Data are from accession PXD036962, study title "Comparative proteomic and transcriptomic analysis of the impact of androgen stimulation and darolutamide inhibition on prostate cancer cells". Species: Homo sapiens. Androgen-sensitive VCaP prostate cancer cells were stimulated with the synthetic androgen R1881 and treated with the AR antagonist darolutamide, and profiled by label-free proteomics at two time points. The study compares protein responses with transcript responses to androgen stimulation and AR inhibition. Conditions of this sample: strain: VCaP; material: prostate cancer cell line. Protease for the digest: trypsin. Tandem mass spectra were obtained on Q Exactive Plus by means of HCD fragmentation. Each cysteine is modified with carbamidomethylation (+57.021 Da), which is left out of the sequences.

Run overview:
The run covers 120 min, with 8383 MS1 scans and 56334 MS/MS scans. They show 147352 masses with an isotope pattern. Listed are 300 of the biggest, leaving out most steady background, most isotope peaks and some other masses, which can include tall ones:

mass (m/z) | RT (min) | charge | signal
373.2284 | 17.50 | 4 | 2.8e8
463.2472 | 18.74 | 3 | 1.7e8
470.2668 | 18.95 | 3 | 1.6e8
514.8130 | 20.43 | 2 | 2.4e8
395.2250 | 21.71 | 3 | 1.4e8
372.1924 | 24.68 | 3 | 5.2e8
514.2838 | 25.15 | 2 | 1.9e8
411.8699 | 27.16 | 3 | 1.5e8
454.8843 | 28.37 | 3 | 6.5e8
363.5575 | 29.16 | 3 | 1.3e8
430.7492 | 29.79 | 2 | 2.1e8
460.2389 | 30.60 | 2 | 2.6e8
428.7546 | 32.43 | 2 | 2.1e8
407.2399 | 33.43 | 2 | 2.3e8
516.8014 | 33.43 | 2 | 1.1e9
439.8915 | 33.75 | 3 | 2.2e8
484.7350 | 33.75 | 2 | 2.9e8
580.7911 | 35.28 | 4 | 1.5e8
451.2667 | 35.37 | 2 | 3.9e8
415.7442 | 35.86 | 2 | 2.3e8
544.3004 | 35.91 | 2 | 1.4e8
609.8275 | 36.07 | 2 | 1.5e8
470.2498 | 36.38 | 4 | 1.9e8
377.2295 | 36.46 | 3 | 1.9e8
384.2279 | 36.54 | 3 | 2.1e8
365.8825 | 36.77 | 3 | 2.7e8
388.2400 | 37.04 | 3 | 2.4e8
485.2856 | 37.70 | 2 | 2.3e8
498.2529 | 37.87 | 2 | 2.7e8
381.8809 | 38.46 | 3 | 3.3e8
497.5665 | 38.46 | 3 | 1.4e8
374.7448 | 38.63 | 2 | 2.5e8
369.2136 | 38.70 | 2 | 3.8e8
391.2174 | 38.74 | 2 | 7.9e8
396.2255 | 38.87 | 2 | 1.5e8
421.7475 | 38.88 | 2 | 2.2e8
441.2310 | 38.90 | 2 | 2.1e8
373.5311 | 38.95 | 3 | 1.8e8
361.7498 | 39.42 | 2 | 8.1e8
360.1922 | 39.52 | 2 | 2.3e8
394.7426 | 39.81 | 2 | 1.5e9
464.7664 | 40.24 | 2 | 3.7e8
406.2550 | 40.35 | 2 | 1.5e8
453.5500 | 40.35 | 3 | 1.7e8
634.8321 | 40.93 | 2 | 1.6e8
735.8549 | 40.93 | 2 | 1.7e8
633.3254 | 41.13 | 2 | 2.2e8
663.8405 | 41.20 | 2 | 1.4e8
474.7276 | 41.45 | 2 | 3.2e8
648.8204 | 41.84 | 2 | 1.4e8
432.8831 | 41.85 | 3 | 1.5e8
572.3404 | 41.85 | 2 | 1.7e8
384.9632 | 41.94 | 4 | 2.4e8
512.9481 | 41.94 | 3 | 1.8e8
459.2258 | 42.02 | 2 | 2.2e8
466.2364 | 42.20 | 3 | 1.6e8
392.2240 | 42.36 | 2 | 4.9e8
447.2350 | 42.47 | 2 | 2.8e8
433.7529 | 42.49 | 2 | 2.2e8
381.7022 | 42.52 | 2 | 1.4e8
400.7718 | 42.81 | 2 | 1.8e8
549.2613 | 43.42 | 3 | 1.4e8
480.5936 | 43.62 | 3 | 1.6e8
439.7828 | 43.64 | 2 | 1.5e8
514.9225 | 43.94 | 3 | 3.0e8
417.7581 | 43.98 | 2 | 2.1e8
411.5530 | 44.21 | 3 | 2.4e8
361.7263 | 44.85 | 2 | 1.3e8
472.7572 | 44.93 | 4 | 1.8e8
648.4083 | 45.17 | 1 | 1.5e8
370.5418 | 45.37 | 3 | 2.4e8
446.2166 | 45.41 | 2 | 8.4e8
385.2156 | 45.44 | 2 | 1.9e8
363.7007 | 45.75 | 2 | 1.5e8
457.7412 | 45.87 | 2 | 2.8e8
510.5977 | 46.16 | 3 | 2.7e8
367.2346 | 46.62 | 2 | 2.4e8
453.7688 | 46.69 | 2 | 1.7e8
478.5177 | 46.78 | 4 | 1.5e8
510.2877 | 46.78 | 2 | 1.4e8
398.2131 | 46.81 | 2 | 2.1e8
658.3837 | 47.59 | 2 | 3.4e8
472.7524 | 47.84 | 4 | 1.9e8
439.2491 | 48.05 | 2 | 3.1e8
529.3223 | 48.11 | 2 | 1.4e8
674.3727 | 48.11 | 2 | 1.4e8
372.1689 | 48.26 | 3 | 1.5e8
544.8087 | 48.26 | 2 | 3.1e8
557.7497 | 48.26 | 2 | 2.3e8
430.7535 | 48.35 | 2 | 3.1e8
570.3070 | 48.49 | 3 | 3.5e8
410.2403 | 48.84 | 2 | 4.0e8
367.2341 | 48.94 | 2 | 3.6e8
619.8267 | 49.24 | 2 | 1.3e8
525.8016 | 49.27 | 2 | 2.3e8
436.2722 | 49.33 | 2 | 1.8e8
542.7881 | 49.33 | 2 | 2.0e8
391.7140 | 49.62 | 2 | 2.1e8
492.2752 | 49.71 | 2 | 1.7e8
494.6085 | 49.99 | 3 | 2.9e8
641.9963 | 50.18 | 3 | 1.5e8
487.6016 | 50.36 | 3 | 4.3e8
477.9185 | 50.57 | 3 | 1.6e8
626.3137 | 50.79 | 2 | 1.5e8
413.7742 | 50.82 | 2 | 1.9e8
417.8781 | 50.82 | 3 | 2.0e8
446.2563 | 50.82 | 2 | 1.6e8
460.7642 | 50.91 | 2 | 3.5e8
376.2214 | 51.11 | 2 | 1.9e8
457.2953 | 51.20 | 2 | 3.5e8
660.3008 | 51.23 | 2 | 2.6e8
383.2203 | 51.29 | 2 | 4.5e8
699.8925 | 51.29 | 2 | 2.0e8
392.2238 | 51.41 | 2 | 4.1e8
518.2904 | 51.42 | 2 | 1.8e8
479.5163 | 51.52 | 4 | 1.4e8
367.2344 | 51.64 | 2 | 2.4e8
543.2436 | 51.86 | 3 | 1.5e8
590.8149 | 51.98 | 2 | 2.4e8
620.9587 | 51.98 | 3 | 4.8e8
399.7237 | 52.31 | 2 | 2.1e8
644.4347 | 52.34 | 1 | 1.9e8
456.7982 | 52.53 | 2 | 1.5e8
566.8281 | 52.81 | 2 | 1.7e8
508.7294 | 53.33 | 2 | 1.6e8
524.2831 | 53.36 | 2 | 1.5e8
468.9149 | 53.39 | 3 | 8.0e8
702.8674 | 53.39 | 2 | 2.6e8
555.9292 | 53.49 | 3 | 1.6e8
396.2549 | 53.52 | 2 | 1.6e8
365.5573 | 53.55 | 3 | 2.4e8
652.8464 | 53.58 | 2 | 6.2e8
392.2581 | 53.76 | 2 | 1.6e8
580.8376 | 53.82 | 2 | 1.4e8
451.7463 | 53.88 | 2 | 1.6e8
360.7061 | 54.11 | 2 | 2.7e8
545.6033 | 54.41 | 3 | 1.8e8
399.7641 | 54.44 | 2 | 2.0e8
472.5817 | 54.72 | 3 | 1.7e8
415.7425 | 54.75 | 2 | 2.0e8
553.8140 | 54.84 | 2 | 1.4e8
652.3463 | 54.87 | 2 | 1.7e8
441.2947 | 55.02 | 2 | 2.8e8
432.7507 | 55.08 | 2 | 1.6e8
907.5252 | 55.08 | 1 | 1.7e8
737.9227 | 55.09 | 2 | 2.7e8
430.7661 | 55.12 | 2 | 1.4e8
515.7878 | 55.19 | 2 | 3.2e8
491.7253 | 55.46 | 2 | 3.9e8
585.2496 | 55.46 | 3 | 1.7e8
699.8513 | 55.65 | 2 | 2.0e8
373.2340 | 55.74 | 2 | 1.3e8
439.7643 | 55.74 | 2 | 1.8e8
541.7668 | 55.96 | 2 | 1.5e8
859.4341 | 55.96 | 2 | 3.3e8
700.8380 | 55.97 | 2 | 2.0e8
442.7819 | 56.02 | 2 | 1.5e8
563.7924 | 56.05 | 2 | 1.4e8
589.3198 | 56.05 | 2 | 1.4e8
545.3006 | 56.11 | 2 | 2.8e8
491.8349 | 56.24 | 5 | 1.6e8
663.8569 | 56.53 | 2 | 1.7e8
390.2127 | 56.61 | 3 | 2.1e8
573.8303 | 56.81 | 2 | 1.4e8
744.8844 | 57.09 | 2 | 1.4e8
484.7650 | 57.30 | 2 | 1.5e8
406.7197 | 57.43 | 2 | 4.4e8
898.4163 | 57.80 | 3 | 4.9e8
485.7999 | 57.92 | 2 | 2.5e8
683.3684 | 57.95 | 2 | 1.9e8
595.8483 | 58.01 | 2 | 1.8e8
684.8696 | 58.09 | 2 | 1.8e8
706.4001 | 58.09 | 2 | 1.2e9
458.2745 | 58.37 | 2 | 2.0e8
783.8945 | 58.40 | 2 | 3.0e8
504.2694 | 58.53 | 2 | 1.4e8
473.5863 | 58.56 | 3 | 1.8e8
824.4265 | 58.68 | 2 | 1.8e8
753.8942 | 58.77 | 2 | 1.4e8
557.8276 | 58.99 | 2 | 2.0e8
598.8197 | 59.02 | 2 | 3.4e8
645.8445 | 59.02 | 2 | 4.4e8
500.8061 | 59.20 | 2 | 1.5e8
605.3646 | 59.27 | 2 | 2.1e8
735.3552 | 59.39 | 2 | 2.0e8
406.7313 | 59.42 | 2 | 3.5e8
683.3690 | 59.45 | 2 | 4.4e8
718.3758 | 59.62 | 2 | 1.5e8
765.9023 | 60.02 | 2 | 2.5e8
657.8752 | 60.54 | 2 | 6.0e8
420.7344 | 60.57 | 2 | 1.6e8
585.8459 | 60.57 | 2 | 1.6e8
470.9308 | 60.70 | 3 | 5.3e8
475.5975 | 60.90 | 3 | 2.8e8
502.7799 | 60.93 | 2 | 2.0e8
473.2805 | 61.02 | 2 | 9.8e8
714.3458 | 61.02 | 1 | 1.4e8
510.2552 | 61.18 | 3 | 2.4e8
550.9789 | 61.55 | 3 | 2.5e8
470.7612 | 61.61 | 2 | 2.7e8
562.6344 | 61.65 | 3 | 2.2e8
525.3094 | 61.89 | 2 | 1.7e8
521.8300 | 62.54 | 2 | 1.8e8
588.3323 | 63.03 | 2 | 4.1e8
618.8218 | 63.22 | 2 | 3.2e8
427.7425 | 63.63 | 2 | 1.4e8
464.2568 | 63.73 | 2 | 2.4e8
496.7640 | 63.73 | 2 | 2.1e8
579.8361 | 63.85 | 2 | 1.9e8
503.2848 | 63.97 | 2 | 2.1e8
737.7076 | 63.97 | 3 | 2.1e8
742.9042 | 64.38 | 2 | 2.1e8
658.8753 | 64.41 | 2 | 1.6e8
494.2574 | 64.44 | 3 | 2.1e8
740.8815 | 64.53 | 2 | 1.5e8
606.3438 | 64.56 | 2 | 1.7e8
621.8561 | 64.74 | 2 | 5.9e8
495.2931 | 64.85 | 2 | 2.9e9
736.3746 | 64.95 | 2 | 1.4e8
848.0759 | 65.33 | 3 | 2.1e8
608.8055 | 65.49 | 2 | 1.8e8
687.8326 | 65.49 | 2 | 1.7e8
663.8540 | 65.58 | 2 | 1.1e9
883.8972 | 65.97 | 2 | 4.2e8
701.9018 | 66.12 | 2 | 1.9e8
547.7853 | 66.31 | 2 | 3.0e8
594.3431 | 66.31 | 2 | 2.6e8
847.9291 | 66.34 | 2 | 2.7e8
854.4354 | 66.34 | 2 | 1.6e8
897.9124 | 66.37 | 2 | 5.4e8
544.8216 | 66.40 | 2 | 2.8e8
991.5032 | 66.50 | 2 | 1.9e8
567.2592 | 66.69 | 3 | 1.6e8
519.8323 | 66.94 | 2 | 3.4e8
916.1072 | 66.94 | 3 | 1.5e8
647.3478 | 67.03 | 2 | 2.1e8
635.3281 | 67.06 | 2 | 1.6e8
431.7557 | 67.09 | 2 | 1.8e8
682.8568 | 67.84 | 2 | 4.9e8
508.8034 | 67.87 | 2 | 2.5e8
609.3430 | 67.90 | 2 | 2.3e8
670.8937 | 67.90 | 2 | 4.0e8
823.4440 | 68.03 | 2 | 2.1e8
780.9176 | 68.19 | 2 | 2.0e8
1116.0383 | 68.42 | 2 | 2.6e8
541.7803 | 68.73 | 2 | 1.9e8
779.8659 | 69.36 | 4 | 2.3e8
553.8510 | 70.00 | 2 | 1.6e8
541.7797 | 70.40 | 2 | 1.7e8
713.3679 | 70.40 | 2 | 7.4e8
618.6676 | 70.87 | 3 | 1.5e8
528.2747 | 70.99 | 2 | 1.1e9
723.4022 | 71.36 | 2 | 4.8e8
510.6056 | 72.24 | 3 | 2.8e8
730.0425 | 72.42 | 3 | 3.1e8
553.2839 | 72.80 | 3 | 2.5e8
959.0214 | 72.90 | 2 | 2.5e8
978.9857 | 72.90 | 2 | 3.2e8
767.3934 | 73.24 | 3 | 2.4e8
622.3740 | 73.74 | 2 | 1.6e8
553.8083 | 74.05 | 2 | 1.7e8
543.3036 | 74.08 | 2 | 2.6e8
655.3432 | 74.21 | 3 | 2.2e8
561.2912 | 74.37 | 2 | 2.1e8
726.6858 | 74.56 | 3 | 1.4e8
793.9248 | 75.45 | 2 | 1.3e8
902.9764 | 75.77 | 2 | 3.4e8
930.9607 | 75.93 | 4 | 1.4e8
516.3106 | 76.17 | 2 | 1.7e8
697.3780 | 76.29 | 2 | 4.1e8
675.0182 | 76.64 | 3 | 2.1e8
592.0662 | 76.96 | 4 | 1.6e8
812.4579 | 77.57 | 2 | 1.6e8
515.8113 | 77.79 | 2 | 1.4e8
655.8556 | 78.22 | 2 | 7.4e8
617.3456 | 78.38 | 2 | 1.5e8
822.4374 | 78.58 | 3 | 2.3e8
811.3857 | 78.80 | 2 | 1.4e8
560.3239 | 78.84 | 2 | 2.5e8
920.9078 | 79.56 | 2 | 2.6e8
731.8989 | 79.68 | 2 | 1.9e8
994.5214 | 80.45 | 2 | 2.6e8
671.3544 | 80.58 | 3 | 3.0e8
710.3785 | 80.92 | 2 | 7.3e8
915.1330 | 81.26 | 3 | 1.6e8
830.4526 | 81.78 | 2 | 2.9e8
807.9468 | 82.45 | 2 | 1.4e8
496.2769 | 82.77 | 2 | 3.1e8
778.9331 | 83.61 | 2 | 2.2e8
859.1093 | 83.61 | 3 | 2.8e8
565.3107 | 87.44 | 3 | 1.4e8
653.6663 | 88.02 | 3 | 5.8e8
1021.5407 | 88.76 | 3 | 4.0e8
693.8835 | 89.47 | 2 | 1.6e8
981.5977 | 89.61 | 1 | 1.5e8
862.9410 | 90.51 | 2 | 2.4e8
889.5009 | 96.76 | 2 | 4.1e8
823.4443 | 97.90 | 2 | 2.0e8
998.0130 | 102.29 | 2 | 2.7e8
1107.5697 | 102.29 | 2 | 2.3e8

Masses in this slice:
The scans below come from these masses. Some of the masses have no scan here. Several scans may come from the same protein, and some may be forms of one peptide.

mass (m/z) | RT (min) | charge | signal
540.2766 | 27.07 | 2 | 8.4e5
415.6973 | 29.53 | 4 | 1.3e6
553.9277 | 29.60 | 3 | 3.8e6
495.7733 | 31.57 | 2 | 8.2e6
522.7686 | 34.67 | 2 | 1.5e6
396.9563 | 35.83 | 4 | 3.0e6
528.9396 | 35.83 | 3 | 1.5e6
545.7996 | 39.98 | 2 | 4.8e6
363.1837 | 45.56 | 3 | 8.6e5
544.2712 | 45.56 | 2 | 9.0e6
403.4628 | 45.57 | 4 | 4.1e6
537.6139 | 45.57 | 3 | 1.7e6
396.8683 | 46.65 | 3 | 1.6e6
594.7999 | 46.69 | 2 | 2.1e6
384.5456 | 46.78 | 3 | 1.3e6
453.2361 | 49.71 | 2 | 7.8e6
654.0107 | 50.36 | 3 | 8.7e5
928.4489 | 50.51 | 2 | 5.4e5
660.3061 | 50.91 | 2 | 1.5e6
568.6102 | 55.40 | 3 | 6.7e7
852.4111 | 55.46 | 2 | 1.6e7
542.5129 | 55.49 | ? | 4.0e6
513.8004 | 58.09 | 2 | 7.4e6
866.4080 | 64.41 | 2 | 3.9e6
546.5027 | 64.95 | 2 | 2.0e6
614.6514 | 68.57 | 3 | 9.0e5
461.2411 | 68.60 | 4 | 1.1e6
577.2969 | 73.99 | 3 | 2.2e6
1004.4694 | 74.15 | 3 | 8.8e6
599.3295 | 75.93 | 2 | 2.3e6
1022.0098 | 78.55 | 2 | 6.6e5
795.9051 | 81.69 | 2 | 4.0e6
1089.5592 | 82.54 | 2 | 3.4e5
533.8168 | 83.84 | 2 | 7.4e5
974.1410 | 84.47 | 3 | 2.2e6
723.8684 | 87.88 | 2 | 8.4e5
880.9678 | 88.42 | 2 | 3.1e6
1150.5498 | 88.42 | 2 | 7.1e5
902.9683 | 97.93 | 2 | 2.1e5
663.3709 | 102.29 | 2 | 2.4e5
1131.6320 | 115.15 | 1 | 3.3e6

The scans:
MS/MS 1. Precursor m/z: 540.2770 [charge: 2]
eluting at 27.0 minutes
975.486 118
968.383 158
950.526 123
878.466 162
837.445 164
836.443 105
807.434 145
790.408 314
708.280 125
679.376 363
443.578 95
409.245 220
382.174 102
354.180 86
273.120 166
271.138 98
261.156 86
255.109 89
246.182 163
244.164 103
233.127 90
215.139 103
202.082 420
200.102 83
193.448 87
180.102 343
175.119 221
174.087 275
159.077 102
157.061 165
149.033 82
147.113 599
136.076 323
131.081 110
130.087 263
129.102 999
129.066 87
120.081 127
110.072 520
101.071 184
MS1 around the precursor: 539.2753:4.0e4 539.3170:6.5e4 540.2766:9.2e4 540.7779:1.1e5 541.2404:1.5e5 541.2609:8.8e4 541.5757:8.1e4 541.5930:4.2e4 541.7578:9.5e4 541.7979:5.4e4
Peptide: NSAQGNVYVK
Confidence in the match: 99%
Fragment assignments: 101.071 Imm-Q, 129.102 y1-H2O, 130.087 y1-NH3, 131.081 internal-SA-CO, 136.076 Imm-Y, 147.113 y1, 159.077 internal-SA, 174.087 a2, 200.102 internal-AQ, 202.082 b2, 246.182 y2, 255.109 b3-H2O, 271.138 internal-GNV, 273.120 b3, 409.245 y3, 679.376 y6, 790.408 y7-NH3, 807.434 y7, 878.466 y8

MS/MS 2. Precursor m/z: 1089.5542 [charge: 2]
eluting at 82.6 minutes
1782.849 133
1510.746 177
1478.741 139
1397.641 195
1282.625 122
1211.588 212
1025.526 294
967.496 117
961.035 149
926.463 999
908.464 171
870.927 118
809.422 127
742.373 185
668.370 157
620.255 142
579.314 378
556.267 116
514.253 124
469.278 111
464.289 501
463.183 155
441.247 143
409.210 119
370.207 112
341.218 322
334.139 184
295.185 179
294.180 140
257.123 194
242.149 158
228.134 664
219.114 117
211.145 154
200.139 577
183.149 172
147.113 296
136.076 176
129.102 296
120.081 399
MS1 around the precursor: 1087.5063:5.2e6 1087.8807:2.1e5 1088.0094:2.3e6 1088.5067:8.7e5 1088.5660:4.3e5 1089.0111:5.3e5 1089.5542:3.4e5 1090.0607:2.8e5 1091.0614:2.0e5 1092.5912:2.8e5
Peptide: NIIQQAIDAGEVPSYN[Deamidated]AFVK
Confidence in the match: 98%
Fragment assignments: 120.081 Imm-F, 129.102 y1-H2O, 136.076 Imm-Y, 147.113 y1, 200.139 a2, 219.114 internal-AF, 228.134 b2, 242.149 internal-IQ, 257.123 internal-QQ, 334.139 internal-N[Deamidated]AF, 341.218 b3, 370.207 internal-IQQ, 441.247 internal-IQQA, 463.183 internal-PSYN[Deamidated], 464.289 y4, 469.278 b4, 579.314 y5, 668.370 b6, 742.373 y6, 908.464 y8-H2O, 926.463 y8, 967.496 y18-NH3++, 1025.526 y9, 1211.588 y11, 1282.625 y12, 1397.641 y13, 1510.746 y14

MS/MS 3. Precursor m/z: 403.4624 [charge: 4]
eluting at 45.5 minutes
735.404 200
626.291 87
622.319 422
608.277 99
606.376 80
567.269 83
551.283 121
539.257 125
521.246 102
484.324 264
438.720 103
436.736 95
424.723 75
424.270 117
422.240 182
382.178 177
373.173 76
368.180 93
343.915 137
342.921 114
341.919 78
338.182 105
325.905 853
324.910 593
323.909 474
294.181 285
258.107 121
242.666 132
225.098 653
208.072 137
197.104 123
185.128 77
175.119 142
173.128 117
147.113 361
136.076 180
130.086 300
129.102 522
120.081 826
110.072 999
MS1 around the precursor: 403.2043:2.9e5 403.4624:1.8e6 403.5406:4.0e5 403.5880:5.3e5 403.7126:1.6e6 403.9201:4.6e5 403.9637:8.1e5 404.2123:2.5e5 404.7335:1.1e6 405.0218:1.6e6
Peptide: LSHNSISHIAEGAFK
Confidence in the match: 99%
Fragment assignments: 110.072 Imm-H, 120.081 Imm-F, 129.102 y1-H2O, 130.086 y1-NH3, 147.113 y1, 173.128 a2, 185.128 internal-IA, 197.104 internal-SH-CO, 225.098 internal-SH, 258.107 internal-AEG, 294.181 y2, 338.182 b3, 422.240 y4, 436.736 y8++, 438.720 b8++, 521.246 b5-H2O, 539.257 b5, 551.283 y5, 622.319 y6, 735.404 y7

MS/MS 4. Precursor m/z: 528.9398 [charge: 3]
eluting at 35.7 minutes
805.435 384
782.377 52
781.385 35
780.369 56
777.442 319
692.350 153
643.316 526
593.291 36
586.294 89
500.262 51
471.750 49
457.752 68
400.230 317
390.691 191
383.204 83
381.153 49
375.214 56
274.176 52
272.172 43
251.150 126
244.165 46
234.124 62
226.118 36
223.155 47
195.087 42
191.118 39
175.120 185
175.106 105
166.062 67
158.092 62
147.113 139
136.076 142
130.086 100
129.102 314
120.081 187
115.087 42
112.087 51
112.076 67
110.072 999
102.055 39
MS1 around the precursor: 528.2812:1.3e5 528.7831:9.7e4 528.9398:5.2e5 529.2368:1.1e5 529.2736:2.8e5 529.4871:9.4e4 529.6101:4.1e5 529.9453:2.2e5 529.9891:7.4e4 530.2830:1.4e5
Peptide: AFRPYGLHGGEPGAR
Confidence in the match: 99%
Fragment assignments: 102.055 Imm-E, 110.072 Imm-H, 112.087 Imm-R-NH3, 120.081 Imm-F, 136.076 Imm-Y, 158.092 y1-NH3, 175.120 y1, 191.118 a2, 195.087 internal-HG, 223.155 internal-LH-CO, 226.118 internal-PGA, 251.150 internal-LH, 375.214 b3, 381.153 internal-HGGE, 383.204 y4-NH3, 390.691 y8++, 400.230 y4, 471.750 b8++, 500.262 b9++, 586.294 y6, 593.291 b11++, 643.316 y7, 692.350 b6, 777.442 a7, 780.369 y8, 805.435 b7

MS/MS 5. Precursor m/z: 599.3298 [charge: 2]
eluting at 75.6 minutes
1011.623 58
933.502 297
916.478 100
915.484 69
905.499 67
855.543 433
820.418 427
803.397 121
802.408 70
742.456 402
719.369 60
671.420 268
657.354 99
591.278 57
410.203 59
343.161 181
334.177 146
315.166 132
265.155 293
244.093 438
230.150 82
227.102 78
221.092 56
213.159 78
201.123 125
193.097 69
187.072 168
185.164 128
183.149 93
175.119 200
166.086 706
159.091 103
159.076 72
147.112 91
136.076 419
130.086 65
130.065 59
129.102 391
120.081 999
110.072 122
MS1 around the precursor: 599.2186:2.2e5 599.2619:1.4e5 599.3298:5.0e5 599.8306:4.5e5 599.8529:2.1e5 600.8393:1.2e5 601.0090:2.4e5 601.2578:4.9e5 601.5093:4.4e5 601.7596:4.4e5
Peptide: TKEQLGYIVF
Confidence in the match: 98%
Fragment assignments: 120.081 Imm-F, 136.076 Imm-Y, 166.086 y1, 185.164 internal-IV-CO, 193.097 internal-GY-CO, 213.159 internal-IV, 221.092 internal-GY, 230.150 b2, 265.155 y2, 334.177 internal-LGY, 657.354 b6, 802.408 b7-H2O, 803.397 b7-NH3, 820.418 b7, 915.484 b8-H2O, 916.478 b8-NH3, 933.502 b8

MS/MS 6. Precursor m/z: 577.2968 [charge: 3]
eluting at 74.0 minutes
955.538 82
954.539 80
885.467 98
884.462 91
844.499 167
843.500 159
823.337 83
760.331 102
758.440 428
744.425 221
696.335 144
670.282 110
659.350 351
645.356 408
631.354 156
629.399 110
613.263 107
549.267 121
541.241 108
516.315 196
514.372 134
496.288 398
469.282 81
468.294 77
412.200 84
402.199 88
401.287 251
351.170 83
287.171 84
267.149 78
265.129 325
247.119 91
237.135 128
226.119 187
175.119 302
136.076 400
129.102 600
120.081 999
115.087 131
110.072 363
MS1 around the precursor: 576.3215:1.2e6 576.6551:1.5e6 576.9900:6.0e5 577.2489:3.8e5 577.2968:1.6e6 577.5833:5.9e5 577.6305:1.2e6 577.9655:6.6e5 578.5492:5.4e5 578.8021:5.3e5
Peptide: [Formyl]-VHFEESSKLEDLLR
Confidence in the match: 85%
Fragment assignments: 110.072 Imm-H, 120.081 Imm-F, 175.119 y1, 237.135 a2, 247.119 b2-H2O, 265.129 b2, 401.287 y3, 412.200 b3, 516.315 y4, 541.241 b4, 645.356 y5, 670.282 b5, 758.440 y6

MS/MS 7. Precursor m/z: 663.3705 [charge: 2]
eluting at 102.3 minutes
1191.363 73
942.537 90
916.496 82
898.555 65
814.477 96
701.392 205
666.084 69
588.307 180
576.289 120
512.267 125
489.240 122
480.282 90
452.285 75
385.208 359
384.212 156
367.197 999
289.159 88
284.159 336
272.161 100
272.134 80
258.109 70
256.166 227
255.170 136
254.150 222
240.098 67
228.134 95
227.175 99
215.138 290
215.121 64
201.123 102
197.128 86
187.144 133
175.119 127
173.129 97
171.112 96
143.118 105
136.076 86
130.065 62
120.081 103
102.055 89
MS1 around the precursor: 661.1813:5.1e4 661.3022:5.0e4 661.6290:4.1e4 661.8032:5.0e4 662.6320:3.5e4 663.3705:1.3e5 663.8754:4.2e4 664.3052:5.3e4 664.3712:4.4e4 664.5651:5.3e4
Peptide: [Formyl]-LLEQILVAENR
Confidence in the match: 90%
Fragment assignments: 102.055 Imm-E, 175.119 y1, 227.175 a2, 255.170 b2, 272.134 y2-NH3, 289.159 y2, 384.212 b3, 489.240 y4, 512.267 b4, 588.307 y5, 701.392 y6, 814.477 y7, 942.537 y8

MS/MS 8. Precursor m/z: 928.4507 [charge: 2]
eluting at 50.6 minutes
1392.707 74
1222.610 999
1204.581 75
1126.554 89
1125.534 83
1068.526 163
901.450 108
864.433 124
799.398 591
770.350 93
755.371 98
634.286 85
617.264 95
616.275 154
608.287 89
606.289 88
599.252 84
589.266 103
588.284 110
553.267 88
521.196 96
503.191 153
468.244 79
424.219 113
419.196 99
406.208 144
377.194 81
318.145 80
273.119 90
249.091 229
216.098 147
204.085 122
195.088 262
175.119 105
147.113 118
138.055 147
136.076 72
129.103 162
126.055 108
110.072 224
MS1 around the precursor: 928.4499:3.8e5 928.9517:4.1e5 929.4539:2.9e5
Peptide: M[Oxidation]TNTGLPGPATPAYSYAK
Confidence in the match: 90%
Fragment assignments: 129.103 y1-H2O, 136.076 Imm-Y, 147.113 y1, 216.098 internal-TN, 249.091 b2, 273.119 internal-NTG, 424.219 internal-PGPAT, 468.244 y4, 503.191 b5-H2O, 521.196 b5, 606.289 a6, 616.275 b6-H2O, 617.264 b6-NH3, 634.286 b6, 770.350 b8-H2O, 799.398 y7, 1068.526 y10, 1222.610 y12, 1392.707 y14

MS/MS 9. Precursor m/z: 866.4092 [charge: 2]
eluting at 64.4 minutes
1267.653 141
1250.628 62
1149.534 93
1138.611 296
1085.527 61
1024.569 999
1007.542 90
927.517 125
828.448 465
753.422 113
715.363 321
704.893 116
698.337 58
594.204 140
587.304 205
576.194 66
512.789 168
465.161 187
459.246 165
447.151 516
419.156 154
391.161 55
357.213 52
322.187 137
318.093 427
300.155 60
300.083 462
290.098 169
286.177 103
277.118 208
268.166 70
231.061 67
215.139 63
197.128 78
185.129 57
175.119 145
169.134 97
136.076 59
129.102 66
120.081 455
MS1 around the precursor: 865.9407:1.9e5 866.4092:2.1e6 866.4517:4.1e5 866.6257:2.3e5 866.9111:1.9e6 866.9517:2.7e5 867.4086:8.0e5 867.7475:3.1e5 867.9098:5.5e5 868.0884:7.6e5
Peptide: [Formyl]-SDSFENPVLQQHFR
Confidence in the match: 90%
Fragment assignments: 120.081 Imm-F, 169.134 internal-PV-CO, 175.119 y1, 197.128 internal-PV, 231.061 b2, 277.118 internal-FE, 290.098 a3, 300.083 b3-H2O, 318.093 b3, 322.187 y2, 391.161 internal-FEN, 447.151 b4-H2O, 459.246 y3, 465.161 b4, 512.789 y8++, 576.194 b5-H2O, 587.304 y4, 594.204 b5, 698.337 y5-NH3, 715.363 y5, 828.448 y6, 927.517 y7, 1007.542 y8-NH3, 1024.569 y8, 1138.611 y9, 1250.628 y10-NH3, 1267.653 y10

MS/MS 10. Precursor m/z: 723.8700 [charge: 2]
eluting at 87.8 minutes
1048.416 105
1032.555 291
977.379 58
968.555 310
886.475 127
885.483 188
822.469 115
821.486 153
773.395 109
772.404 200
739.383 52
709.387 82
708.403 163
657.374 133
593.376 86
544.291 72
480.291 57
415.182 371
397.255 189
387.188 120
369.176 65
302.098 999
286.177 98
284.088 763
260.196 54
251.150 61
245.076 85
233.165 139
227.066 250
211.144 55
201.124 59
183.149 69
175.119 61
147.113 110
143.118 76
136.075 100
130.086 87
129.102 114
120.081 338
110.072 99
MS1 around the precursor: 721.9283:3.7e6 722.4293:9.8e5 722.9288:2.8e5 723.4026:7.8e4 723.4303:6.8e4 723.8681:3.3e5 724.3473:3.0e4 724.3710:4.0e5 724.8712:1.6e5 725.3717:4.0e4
Peptide: [Formyl]-DTGIFLDLM[Oxidation]HLK
Confidence in the match: 90%
Fragment assignments: 110.072 Imm-H, 120.081 Imm-F, 129.102 y1-H2O, 130.086 y1-NH3, 147.113 y1, 227.066 b2-H2O, 245.076 b2, 251.150 internal-HL, 260.196 y2, 284.088 b3-H2O, 302.098 b3, 387.188 a4, 397.255 y3, 415.182 b4, 480.291 y4-CH4SO, 544.291 y4, 593.376 y5-CH4SO, 657.374 y5, 708.403 y6-CH4SO, 772.404 y6, 821.486 y7-CH4SO, 885.483 y7, 968.555 y8-CH4SO, 1032.555 y8

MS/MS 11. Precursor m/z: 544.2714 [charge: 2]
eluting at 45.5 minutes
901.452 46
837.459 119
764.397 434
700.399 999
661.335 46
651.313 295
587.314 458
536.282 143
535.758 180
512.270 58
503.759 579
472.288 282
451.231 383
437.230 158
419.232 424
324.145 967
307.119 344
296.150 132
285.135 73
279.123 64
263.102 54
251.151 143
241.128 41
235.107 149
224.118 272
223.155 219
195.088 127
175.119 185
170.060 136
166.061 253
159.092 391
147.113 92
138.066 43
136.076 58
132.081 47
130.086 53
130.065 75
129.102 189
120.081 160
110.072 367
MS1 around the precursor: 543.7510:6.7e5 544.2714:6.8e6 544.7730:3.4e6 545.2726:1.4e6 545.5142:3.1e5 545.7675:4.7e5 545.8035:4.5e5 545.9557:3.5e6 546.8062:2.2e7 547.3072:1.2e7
Peptide: WHIDTIM[Oxidation]R
Confidence in the match: 99%
Fragment assignments: 110.072 Imm-H, 159.092 Imm-W, 175.119 y1, 296.150 a2, 324.145 b2, 419.232 y7-CH4SO++, 437.230 b3, 451.231 y7++, 472.288 y4-CH4SO, 512.270 prec-CH4SO++, 535.758 prec-NH3++, 536.282 y4, 587.314 y5-CH4SO, 651.313 y5, 700.399 y6-CH4SO, 764.397 y6, 837.459 y7-CH4SO, 901.452 y7

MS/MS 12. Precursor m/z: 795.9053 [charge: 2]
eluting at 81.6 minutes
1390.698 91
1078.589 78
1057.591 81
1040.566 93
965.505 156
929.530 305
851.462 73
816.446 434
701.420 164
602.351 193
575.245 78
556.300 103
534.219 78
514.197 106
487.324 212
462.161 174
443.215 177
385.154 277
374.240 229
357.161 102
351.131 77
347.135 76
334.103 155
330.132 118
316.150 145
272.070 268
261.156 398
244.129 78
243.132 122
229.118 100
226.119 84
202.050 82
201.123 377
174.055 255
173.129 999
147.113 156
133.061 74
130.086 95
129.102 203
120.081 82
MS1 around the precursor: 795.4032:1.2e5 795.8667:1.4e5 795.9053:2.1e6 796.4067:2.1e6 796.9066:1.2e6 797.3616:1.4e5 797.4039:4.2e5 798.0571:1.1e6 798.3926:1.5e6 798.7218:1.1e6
Peptide: SLDW[Dioxidation]QIDVDLLNK
Confidence in the match: 90%
Fragment assignments: 129.102 y1-H2O, 130.086 y1-NH3, 147.113 y1, 173.129 a2, 201.123 b2, 229.118 internal-LD, 244.129 y2-NH3, 261.156 y2, 316.150 b3, 330.132 internal-DVD, 334.103 internal-DW[Dioxidation], 347.135 internal-W[Dioxidation]Q, 374.240 y3, 443.215 internal-IDVD, 462.161 internal-DW[Dioxidation]Q, 487.324 y4, 534.219 b4, 575.245 internal-LDW[Dioxidation]Q, 602.351 y5, 701.420 y6, 816.446 y7, 929.530 y8, 1040.566 y9-NH3, 1057.591 y9

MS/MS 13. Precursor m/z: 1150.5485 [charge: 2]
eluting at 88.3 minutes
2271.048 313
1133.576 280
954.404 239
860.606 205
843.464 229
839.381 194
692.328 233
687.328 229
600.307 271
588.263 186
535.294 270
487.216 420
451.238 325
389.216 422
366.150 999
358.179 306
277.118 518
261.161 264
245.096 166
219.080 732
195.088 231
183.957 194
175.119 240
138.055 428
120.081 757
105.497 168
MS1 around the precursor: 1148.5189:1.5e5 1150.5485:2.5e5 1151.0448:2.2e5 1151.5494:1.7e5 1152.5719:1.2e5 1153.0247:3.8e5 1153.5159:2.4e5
Peptide: AM[Oxidation]FLQPDLDSLVDFSTN[Deamidated]NQK
Confidence in the match: 80%
Fragment assignments: 120.081 Imm-F, 219.080 b2, 261.161 internal-FL, 366.150 b3, 389.216 y3, 487.216 y4-NH3, 588.263 y5-NH3, 687.328 b6-NH3, 692.328 y6, 839.381 y7, 954.404 y8

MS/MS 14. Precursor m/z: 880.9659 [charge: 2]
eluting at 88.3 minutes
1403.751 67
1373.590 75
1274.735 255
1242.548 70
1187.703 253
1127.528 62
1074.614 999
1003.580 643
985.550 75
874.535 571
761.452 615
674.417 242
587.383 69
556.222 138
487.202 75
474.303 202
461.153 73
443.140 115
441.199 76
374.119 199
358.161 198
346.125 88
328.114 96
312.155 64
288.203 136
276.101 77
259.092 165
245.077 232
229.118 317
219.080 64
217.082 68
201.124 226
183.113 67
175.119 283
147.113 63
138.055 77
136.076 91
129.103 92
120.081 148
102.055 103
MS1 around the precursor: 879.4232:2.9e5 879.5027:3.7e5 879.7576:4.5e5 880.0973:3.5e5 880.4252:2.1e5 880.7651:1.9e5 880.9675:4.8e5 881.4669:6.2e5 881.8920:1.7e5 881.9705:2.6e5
Peptide: LDEESLAELSSLSVLR
Confidence in the match: 99%
Fragment assignments: 102.055 Imm-E, 175.119 y1, 201.124 a2, 217.082 internal-ES, 229.118 b2, 245.077 internal-DE, 259.092 internal-EE, 288.203 y2, 328.114 internal-EES-H2O, 346.125 internal-EES, 358.161 b3, 374.119 internal-DEE, 461.153 internal-DEES, 474.303 y4, 487.202 b4, 556.222 b5-H2O, 587.383 y5, 674.417 y6, 761.452 y7, 874.535 y8, 1003.580 y9, 1074.614 y10, 1187.703 y11, 1274.735 y12

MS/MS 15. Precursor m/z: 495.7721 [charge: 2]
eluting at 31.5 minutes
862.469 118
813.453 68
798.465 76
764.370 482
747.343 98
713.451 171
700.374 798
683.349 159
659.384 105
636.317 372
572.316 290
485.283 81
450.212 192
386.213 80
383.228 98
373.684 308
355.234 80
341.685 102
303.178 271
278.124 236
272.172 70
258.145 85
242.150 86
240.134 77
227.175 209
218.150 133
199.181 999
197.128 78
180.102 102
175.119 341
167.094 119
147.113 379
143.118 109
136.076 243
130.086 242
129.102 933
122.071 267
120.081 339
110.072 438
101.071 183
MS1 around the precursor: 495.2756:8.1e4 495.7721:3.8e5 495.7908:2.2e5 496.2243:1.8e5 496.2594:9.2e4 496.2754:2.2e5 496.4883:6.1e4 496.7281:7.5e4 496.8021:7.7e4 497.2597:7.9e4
Peptide: LIQSVM[Oxidation]GAR
Confidence in the match: 99%
Fragment assignments: 101.071 Imm-Q, 175.119 y1, 199.181 a2, 227.175 b2, 303.178 y3, 355.234 b3, 373.684 y7-H2O++, 386.213 y4-CH4SO, 450.212 y4, 485.283 y5-CH4SO, 572.316 y6-CH4SO, 636.317 y6, 700.374 y7-CH4SO, 747.343 y7-NH3, 764.370 y7, 813.453 y8-CH4SO

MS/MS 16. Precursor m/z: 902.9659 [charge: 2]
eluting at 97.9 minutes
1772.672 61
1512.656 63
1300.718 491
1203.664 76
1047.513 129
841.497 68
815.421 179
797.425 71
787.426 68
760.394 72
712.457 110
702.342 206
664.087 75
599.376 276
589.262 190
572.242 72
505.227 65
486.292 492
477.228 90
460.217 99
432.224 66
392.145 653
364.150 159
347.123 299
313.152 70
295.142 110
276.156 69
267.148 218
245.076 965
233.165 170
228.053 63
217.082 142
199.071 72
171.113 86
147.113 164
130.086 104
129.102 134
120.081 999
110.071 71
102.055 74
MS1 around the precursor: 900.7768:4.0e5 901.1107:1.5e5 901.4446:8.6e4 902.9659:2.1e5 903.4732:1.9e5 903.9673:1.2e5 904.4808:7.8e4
Peptide: N[Deamidated]EFIPTNFEILPLEK
Confidence in the match: 85%
Fragment assignments: 102.055 Imm-E, 120.081 Imm-F, 129.102 y1-H2O, 130.086 y1-NH3, 147.113 y1, 217.082 a2, 228.053 b2-NH3, 245.076 b2, 276.156 y2, 295.142 internal-PTN-H2O, 313.152 internal-PTN, 364.150 a3, 392.145 b3, 460.217 internal-PTNF, 486.292 y4, 505.227 b4, 589.262 internal-PTNFE, 599.376 y5, 702.342 internal-PTNFEI, 712.457 y6, 841.497 y7, 1203.664 y10, 1300.718 y11

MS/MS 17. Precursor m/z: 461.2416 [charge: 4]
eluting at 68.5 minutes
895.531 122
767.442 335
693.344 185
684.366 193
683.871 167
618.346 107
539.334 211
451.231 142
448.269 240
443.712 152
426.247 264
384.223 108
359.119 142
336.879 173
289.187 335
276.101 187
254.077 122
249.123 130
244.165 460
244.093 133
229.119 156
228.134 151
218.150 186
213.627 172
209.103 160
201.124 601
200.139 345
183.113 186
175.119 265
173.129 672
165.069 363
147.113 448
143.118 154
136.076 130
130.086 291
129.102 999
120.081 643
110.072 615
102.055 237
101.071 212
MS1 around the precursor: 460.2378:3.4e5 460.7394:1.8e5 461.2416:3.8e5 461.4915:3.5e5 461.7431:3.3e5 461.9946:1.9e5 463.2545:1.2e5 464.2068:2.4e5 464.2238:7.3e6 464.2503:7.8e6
Peptide: M[Oxidation]QSINEDLKDILHAAK
Confidence in the match: 99%
Fragment assignments: 101.071 Imm-Q, 102.055 Imm-E, 110.072 Imm-H, 129.102 y1-H2O, 130.086 y1-NH3, 147.113 y1, 200.139 y2-H2O, 201.124 y2-NH3, 209.103 internal-HA, 213.627 y4++, 218.150 y2, 228.134 internal-IN, 229.119 internal-DL, 244.093 internal-NE, 276.101 b2, 289.187 y3, 336.879 y9+++, 359.119 internal-NED, 384.223 y7++, 426.247 y4, 448.269 y8++, 539.334 y5, 683.871 y12++, 767.442 y7, 895.531 y8

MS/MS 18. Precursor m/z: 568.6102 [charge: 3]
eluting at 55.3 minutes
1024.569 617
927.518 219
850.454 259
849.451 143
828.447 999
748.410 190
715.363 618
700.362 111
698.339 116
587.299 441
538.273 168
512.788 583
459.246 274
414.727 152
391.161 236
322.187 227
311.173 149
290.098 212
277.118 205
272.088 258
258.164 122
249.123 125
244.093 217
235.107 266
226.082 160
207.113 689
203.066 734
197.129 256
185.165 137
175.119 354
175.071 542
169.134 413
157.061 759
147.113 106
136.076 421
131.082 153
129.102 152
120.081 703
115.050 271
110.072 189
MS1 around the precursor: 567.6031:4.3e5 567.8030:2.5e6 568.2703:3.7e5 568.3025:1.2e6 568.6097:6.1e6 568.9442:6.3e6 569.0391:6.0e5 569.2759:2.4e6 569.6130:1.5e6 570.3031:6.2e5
Against scan 9, the neutral mass is about 28.00 Da lighter. The peaks in common include that scan's y2, y3, y4, y5, y6, y7, y8 and y8++. Moved by the same mass: scan 9's b2 to 203.066, b3 to 290.098.
Peptide: SDSFENPVLQQHFR
Confidence in the match: 99%
Fragment assignments: 110.072 Imm-H, 120.081 Imm-F, 169.134 internal-PV-CO, 175.071 a2, 175.119 y1, 197.129 internal-PV, 203.066 b2, 207.113 internal-SF-CO, 226.082 internal-EN-H2O, 235.107 internal-SF, 244.093 internal-EN, 249.123 internal-FE-CO, 272.088 b3-H2O, 277.118 internal-FE, 290.098 b3, 311.173 internal-NPV, 322.187 y2, 391.161 internal-FEN, 414.727 y6++, 459.246 y3, 512.788 y8++, 587.299 y4, 698.339 y5-NH3, 715.363 y5, 828.447 y6, 927.518 y7, 1024.569 y8

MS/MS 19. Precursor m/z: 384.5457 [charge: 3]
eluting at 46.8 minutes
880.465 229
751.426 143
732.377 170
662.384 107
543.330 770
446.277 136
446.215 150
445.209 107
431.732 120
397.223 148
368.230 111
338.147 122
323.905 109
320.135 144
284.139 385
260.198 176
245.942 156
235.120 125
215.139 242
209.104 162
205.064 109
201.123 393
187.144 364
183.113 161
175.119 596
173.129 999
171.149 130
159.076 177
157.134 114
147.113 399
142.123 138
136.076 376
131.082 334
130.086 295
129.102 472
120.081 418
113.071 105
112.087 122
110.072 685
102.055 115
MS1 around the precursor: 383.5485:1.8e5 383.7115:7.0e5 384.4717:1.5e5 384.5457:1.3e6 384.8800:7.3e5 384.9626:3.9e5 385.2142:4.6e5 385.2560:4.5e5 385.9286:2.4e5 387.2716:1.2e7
Peptide: ASIEAHPWLK
Confidence in the match: 99%
Fragment assignments: 102.055 Imm-E, 110.072 Imm-H, 129.102 y1-H2O, 130.086 y1-NH3, 131.082 a2, 147.113 y1, 159.076 b2, 260.198 y2, 320.135 internal-EAH-H2O, 338.147 internal-EAH, 397.223 internal-PWL, 431.732 y7-H2O++, 446.277 y3, 543.330 y4, 751.426 y6, 880.465 y7

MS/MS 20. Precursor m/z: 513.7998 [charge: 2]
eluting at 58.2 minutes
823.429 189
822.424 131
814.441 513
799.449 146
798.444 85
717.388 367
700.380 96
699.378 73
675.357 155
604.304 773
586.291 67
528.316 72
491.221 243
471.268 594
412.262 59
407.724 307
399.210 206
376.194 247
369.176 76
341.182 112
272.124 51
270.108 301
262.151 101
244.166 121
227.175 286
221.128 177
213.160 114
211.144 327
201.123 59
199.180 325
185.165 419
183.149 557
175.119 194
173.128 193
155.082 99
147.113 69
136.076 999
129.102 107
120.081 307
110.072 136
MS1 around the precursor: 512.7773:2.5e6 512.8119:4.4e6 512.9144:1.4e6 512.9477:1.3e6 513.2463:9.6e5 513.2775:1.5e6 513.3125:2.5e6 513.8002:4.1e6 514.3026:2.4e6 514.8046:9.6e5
Peptide: LVPLLDSNR
Confidence in the match: 99%
Fragment assignments: 175.119 y1, 185.165 a2, 213.160 b2, 376.194 y3, 399.210 y7-NH3++, 407.724 y7++, 491.221 y4, 586.291 y5-H2O, 604.304 y5, 699.378 y6-H2O, 717.388 y6, 814.441 y7

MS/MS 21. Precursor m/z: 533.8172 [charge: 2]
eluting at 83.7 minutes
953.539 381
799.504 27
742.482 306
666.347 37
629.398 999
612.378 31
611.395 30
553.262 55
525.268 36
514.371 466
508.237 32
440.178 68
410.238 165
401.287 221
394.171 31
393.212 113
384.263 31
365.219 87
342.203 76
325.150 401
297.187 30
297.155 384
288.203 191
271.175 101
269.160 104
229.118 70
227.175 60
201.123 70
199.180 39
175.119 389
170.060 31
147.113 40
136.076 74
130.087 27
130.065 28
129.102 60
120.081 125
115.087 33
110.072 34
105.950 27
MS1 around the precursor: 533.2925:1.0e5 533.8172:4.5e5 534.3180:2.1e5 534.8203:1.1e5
Peptide: LD[Dehydrated]GGLDLLLR
Confidence in the match: 55%
Fragment assignments: 175.119 y1, 199.180 internal-LL-CO, 201.123 internal-LD-CO, 227.175 internal-LL, 229.118 internal-LD, 271.175 y2-NH3, 288.203 y2, 297.155 a4, 325.150 b4, 342.203 internal-LDL, 384.263 y3-NH3, 401.287 y3, 514.371 y4, 525.268 a6, 553.262 b6, 629.398 y5, 666.347 b7, 742.482 y6, 799.504 y7, 953.539 y9

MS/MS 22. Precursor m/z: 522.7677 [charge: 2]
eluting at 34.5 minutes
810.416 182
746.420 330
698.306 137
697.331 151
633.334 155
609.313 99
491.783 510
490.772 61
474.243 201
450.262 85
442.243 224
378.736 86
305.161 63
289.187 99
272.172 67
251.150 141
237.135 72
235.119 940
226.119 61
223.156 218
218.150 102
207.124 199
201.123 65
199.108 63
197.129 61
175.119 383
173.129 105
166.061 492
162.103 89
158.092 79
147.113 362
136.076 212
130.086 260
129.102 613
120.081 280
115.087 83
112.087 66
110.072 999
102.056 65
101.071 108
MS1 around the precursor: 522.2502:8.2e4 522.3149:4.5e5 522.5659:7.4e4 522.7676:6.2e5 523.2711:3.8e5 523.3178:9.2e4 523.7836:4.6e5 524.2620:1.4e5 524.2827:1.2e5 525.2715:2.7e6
Peptide: PHINFM[Oxidation]AAK
Confidence in the match: 99%
Fragment assignments: 110.072 Imm-H, 120.081 Imm-F, 129.102 y1-H2O, 130.086 y1-NH3, 147.113 y1, 201.123 y2-NH3, 207.124 a2, 218.150 y2, 223.156 internal-HI-CO, 235.119 b2, 251.150 internal-HI, 289.187 y3, 305.161 b5++, 442.243 y8-CH4SO++, 474.243 y8++, 490.772 prec-CH4SO++, 609.313 b5, 633.334 y6-CH4SO, 697.331 y6, 746.420 y7-CH4SO, 810.416 y7

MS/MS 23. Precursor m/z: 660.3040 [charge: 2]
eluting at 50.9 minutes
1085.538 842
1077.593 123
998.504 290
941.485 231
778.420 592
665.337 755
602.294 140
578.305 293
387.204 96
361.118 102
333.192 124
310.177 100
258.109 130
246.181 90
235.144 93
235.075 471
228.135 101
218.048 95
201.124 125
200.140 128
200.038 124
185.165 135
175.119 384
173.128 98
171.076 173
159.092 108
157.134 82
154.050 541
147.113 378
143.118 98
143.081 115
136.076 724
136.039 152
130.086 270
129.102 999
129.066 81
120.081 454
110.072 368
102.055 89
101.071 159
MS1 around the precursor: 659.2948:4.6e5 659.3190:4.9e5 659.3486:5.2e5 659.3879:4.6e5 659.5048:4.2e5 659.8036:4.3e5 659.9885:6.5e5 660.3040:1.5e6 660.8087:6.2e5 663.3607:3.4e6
Peptide: SM[Oxidation]SGYLSGFQAR
Confidence in the match: 99%
Fragment assignments: 101.071 Imm-Q, 120.081 Imm-F, 136.076 Imm-Y, 171.076 b2-CH4SO, 173.128 internal-LS-CO, 175.119 y1, 201.124 internal-LS, 235.075 b2, 258.109 b3-CH4SO, 361.118 b4-H2O, 578.305 y5, 665.337 y6, 778.420 y7, 941.485 y8, 998.504 y9, 1085.538 y10

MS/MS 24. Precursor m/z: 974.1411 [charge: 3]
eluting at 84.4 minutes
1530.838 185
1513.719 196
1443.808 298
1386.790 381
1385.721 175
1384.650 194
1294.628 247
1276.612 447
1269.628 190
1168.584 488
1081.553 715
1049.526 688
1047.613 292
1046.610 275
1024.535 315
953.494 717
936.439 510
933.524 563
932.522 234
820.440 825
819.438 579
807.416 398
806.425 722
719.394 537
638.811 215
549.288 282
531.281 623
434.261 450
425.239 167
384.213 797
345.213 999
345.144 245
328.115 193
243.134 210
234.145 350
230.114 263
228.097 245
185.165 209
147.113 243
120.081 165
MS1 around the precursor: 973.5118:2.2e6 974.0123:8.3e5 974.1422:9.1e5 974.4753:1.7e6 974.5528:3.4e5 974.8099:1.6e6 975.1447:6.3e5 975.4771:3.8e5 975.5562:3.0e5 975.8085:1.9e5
Peptide: VLDLDHNEISGTIEDTSGAFSGLDSLSK
Confidence in the match: 99%
Fragment assignments: 120.081 Imm-F, 147.113 y1, 185.165 a2, 234.145 y2, 243.134 internal-EI, 434.261 y4, 531.281 y5-H2O, 549.288 y5, 638.811 b12-H2O++, 719.394 y7, 806.425 y8, 936.439 b8, 953.494 y9, 1024.535 y10, 1049.526 b9, 1081.553 y11, 1168.584 y12, 1269.628 y13, 1276.612 b12-H2O, 1294.628 b12, 1384.650 y14

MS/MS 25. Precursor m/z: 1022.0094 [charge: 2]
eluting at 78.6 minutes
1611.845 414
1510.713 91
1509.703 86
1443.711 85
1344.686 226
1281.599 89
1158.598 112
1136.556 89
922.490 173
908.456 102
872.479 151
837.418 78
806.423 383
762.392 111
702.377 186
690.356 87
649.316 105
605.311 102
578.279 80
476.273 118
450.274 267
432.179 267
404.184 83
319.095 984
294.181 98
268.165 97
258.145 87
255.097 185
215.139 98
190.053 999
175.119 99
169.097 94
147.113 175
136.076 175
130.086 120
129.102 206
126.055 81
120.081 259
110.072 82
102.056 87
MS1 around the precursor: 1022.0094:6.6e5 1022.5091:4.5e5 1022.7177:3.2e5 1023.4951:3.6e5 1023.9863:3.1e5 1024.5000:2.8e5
Peptide: [Acetyl]-M[Oxidation]ELPAVGEHVFAVESIEK
Confidence in the match: 99%
Fragment assignments: 102.056 Imm-E, 110.072 Imm-H, 120.081 Imm-F, 129.102 y1-H2O, 130.086 y1-NH3, 147.113 y1, 169.097 internal-PA, 190.053 b1, 255.097 b2-CH4SO, 258.145 y2-H2O, 268.165 internal-PAV, 319.095 b2, 404.184 a3, 432.179 b3, 476.273 y4, 605.311 y5, 806.423 y15++, 922.490 y8, 1158.598 y10, 1344.686 y12, 1611.845 y15

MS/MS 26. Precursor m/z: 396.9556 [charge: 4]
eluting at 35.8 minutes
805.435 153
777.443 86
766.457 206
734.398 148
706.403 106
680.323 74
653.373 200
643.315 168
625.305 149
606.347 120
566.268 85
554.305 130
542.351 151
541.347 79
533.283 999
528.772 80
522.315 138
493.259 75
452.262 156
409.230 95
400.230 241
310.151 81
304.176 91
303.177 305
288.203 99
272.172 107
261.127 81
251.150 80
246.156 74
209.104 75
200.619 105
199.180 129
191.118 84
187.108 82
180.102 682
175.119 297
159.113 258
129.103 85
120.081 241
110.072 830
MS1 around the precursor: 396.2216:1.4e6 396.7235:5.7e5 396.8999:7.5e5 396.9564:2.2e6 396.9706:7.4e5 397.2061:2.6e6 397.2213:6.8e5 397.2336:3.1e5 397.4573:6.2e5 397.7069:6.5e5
Same neutral mass as scan 4, at another charge and at about the same time. Recurring here: that scan's b7, y1, y4 and y7.
Peptide: AFRPYGLHGGEPGAR
Confidence in the match: 99%
Fragment assignments: 110.072 Imm-H, 120.081 Imm-F, 175.119 y1, 191.118 a2, 200.619 y4++, 246.156 y2, 303.177 y3, 400.230 y4, 528.772 b10++, 625.305 y7-H2O, 643.315 y7, 777.443 a7, 805.435 b7

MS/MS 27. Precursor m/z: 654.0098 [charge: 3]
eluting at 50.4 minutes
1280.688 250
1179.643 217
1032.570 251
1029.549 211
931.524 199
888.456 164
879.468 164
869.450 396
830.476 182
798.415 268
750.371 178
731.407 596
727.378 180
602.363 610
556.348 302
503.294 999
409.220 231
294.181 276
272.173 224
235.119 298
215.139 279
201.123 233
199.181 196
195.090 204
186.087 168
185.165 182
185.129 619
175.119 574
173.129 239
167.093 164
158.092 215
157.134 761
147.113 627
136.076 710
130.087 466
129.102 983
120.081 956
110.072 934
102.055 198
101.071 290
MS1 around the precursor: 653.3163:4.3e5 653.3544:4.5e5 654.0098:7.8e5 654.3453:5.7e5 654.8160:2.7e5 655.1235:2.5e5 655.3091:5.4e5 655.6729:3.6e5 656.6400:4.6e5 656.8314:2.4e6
Peptide: LASSSPHTFTTVEVGATVR
Confidence in the match: 99%
Fragment assignments: 102.055 Imm-E, 110.072 Imm-H, 120.081 Imm-F, 157.134 a2, 158.092 y1-NH3, 173.129 internal-TV-CO, 175.119 y1, 185.129 b2, 201.123 internal-TV, 235.119 internal-PH, 503.294 y5, 602.363 y6, 731.407 y7, 830.476 y8, 888.456 y17++, 931.524 y9, 1032.570 y10, 1179.643 y11, 1280.688 y12

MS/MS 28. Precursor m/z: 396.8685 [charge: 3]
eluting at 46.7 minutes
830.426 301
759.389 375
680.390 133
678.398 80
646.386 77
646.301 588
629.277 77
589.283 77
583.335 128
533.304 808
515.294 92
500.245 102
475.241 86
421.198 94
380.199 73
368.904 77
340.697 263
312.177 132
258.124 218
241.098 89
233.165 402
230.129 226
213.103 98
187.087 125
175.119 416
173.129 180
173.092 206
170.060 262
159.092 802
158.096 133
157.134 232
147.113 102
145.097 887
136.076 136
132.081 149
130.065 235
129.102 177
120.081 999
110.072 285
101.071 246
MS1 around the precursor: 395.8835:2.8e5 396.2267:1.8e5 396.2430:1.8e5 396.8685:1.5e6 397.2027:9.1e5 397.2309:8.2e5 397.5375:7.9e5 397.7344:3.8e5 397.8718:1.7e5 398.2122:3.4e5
Peptide: TAWALGNYHR
Confidence in the match: 99%
Fragment assignments: 110.072 Imm-H, 136.076 Imm-Y, 145.097 a2, 159.092 Imm-W, 173.092 b2, 175.119 y1, 230.129 internal-AW-CO, 258.124 internal-AW, 312.177 y2, 380.199 y6++, 475.241 y3, 500.245 y8-NH3++, 589.283 y4, 629.277 y5-NH3, 646.301 y5, 759.389 y6, 830.426 y7

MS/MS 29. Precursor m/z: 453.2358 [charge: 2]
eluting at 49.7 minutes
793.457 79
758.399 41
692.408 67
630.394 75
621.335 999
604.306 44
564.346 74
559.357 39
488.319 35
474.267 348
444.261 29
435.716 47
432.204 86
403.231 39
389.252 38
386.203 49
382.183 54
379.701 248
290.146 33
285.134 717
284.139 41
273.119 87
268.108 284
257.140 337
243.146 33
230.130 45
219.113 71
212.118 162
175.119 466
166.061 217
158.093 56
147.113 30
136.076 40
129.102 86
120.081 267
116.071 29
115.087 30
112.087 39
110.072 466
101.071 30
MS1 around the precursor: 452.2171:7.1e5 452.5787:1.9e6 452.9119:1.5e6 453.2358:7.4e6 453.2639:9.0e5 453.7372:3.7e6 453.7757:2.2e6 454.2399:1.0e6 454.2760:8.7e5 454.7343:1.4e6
Peptide: FHFAIDR
Confidence in the match: 99%
Fragment assignments: 110.072 Imm-H, 112.087 Imm-R-NH3, 120.081 Imm-F, 158.093 y1-NH3, 175.119 y1, 219.113 internal-FA, 257.140 a2, 273.119 y2-NH3, 285.134 b2, 290.146 y2, 379.701 y6++, 386.203 y3-NH3, 403.231 y3, 432.204 b3, 474.267 y4, 604.306 y5-NH3, 621.335 y5, 758.399 y6

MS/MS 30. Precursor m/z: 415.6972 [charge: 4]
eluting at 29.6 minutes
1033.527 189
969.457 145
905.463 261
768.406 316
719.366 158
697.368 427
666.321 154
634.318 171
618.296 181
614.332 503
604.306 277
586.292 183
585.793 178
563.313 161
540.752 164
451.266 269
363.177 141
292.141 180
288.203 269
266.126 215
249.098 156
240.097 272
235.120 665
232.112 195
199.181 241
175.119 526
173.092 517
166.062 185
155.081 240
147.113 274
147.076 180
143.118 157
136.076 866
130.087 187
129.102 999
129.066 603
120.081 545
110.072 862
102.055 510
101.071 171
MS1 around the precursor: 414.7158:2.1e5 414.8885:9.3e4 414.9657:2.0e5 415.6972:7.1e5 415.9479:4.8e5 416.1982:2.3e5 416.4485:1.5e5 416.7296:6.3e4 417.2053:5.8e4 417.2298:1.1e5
Peptide: AEQPHQHAM[Oxidation]YYLR
Confidence in the match: 99%
Fragment assignments: 101.071 Imm-Q, 102.055 Imm-E, 110.072 Imm-H, 136.076 Imm-Y, 173.092 a2, 175.119 y1, 288.203 y2, 363.177 internal-QPH, 451.266 y3, 540.752 y8-NH3++, 614.332 y4, 634.318 y10-CH4SO++, 666.321 y10++, 697.368 y5-CH4SO, 768.406 y6-CH4SO, 905.463 y7-CH4SO, 969.457 y7, 1033.527 y8-CH4SO

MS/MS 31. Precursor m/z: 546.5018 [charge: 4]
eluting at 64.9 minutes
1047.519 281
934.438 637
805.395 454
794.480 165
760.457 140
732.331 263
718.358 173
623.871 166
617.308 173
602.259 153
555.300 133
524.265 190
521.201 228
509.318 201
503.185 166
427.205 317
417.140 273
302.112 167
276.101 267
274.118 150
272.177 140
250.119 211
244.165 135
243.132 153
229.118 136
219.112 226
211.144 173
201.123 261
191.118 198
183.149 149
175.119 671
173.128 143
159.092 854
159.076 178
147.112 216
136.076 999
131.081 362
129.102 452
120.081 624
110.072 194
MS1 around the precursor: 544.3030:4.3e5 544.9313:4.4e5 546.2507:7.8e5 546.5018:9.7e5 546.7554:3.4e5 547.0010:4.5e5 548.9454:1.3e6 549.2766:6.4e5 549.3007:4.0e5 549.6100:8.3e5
Peptide: SAM[Oxidation]QSVVDDWIESYKHDR isolated at M+1
Confidence in the match: 99%
Fragment assignments: 110.072 Imm-H, 131.081 a2, 136.076 Imm-Y, 159.076 b2, 159.092 Imm-W, 175.119 y1, 243.132 internal-IE, 274.118 internal-DW-CO, 276.101 internal-M[Oxidation]Q, 302.112 internal-DW, 417.140 b4-NH3, 427.205 y3, 521.201 b5, 524.265 y8++, 555.300 y4, 602.259 b6-H2O, 617.308 y9++, 718.358 y5, 732.331 y11++, 805.395 y6, 934.438 y7, 1047.519 y8

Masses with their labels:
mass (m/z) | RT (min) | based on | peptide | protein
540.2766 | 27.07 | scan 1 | NSAQGNVYVK | RBM39
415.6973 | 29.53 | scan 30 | AEQPHQHAM[Oxidation]YYLR | IDE
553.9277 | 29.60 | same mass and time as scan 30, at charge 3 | AEQPHQHAM[Oxidation]YYLR | IDE
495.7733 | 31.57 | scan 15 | LIQSVM[Oxidation]GAR | SARM1
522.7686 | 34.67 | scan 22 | PHINFM[Oxidation]AAK | IDE
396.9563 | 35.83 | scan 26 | AFRPYGLHGGEPGAR | OPLAH
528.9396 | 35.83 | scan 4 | AFRPYGLHGGEPGAR | OPLAH
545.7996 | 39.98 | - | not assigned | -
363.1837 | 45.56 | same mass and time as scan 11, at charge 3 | WHIDTIM[Oxidation]R | AP1G1
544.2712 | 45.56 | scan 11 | WHIDTIM[Oxidation]R | AP1G1
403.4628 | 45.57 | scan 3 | LSHNSISHIAEGAFK | LRIG1
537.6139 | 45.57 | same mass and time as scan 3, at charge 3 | LSHNSISHIAEGAFK | LRIG1
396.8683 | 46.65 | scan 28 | TAWALGNYHR | LENG8
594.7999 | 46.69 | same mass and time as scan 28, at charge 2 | TAWALGNYHR | LENG8
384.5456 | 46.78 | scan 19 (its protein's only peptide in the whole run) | ASIEAHPWLK | KMT5A (rests on one peptide)
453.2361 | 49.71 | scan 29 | FHFAIDR | OPLAH
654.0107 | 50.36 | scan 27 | LASSSPHTFTTVEVGATVR | SDK1
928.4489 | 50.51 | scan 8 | M[Oxidation]TNTGLPGPATPAYSYAK | CTTNBP2NL
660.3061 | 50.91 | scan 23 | SM[Oxidation]SGYLSGFQAR | ITSN2
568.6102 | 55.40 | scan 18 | SDSFENPVLQQHFR | XRCC6
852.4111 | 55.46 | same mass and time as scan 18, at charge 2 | SDSFENPVLQQHFR | XRCC6
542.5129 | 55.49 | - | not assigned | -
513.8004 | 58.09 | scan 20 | LVPLLDSNR | SARM1
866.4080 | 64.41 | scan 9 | [Formyl]-SDSFENPVLQQHFR | XRCC6
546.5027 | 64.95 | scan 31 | SAM[Oxidation]QSVVDDWIESYKHDR isolated at M+1 | STAG2
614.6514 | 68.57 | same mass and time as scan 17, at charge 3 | M[Oxidation]QSINEDLKDILHAAK | ASCC3
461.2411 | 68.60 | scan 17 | M[Oxidation]QSINEDLKDILHAAK | ASCC3
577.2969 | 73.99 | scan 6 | [Formyl]-VHFEESSKLEDLLR | XRCC6
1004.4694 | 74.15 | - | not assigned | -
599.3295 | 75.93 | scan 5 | TKEQLGYIVF | IDE
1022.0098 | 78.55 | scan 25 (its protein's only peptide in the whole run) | [Acetyl]-M[Oxidation]ELPAVGEHVFAVESIEK | CBX4 (rests on one peptide)
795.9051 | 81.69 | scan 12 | SLDW[Dioxidation]QIDVDLLNK | PSMD6
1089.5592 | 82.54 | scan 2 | NIIQQAIDAGEVPSYN[Deamidated]AFVK | DNAJC9
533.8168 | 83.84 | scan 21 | LD[Dehydrated]GGLDLLLR (uncertain) | SARM1, if the peptide is right
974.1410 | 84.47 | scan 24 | VLDLDHNEISGTIEDTSGAFSGLDSLSK | LRIG1
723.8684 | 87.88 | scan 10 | [Formyl]-DTGIFLDLM[Oxidation]HLK | XRCC6
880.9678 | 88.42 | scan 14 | LDEESLAELSSLSVLR | LRIG1
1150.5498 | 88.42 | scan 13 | AM[Oxidation]FLQPDLDSLVDFSTN[Deamidated]NQK (uncertain) | MYBBP1A, if the peptide is right
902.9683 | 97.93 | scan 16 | N[Deamidated]EFIPTNFEILPLEK | IDE
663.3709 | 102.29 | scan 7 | [Formyl]-LLEQILVAENR | SARM1
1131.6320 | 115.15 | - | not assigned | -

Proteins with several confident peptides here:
- Scans 3, 14 and 24: 3 peptides of Leucine-rich repeats and immunoglobulin-like domains protein 1 (LRIG1, Q96JA1). These scans cover residues 322-352 and 359-386 of its 1093 residues.
- Scans 4, 26 and 29: 2 peptides of 5-oxoprolinase (OPLAH, O14841). These scans cover residues 8-14 and 1200-1214 of its 1288 residues.
- Scans 5, 16, 22 and 30: 4 peptides of Insulin-degrading enzyme (IDE, P14735). These scans cover residues 528-542, 675-687, 825-834 and 1010-1018 of its 1019 residues.
- Scans 6, 9, 10 and 18: 3 peptides of X-ray repair cross-complementing protein 6 (XRCC6, P12956). These scans cover residues 195-206, 231-244 and 475-488 of its 609 residues.
- Scans 7, 15 and 20: 3 peptides of NAD(+) hydrolase SARM1 (SARM1, Q6SZW1). These scans cover residues 147-157, 330-338 and 607-615 of its 724 residues. Scan 21 may belong here too.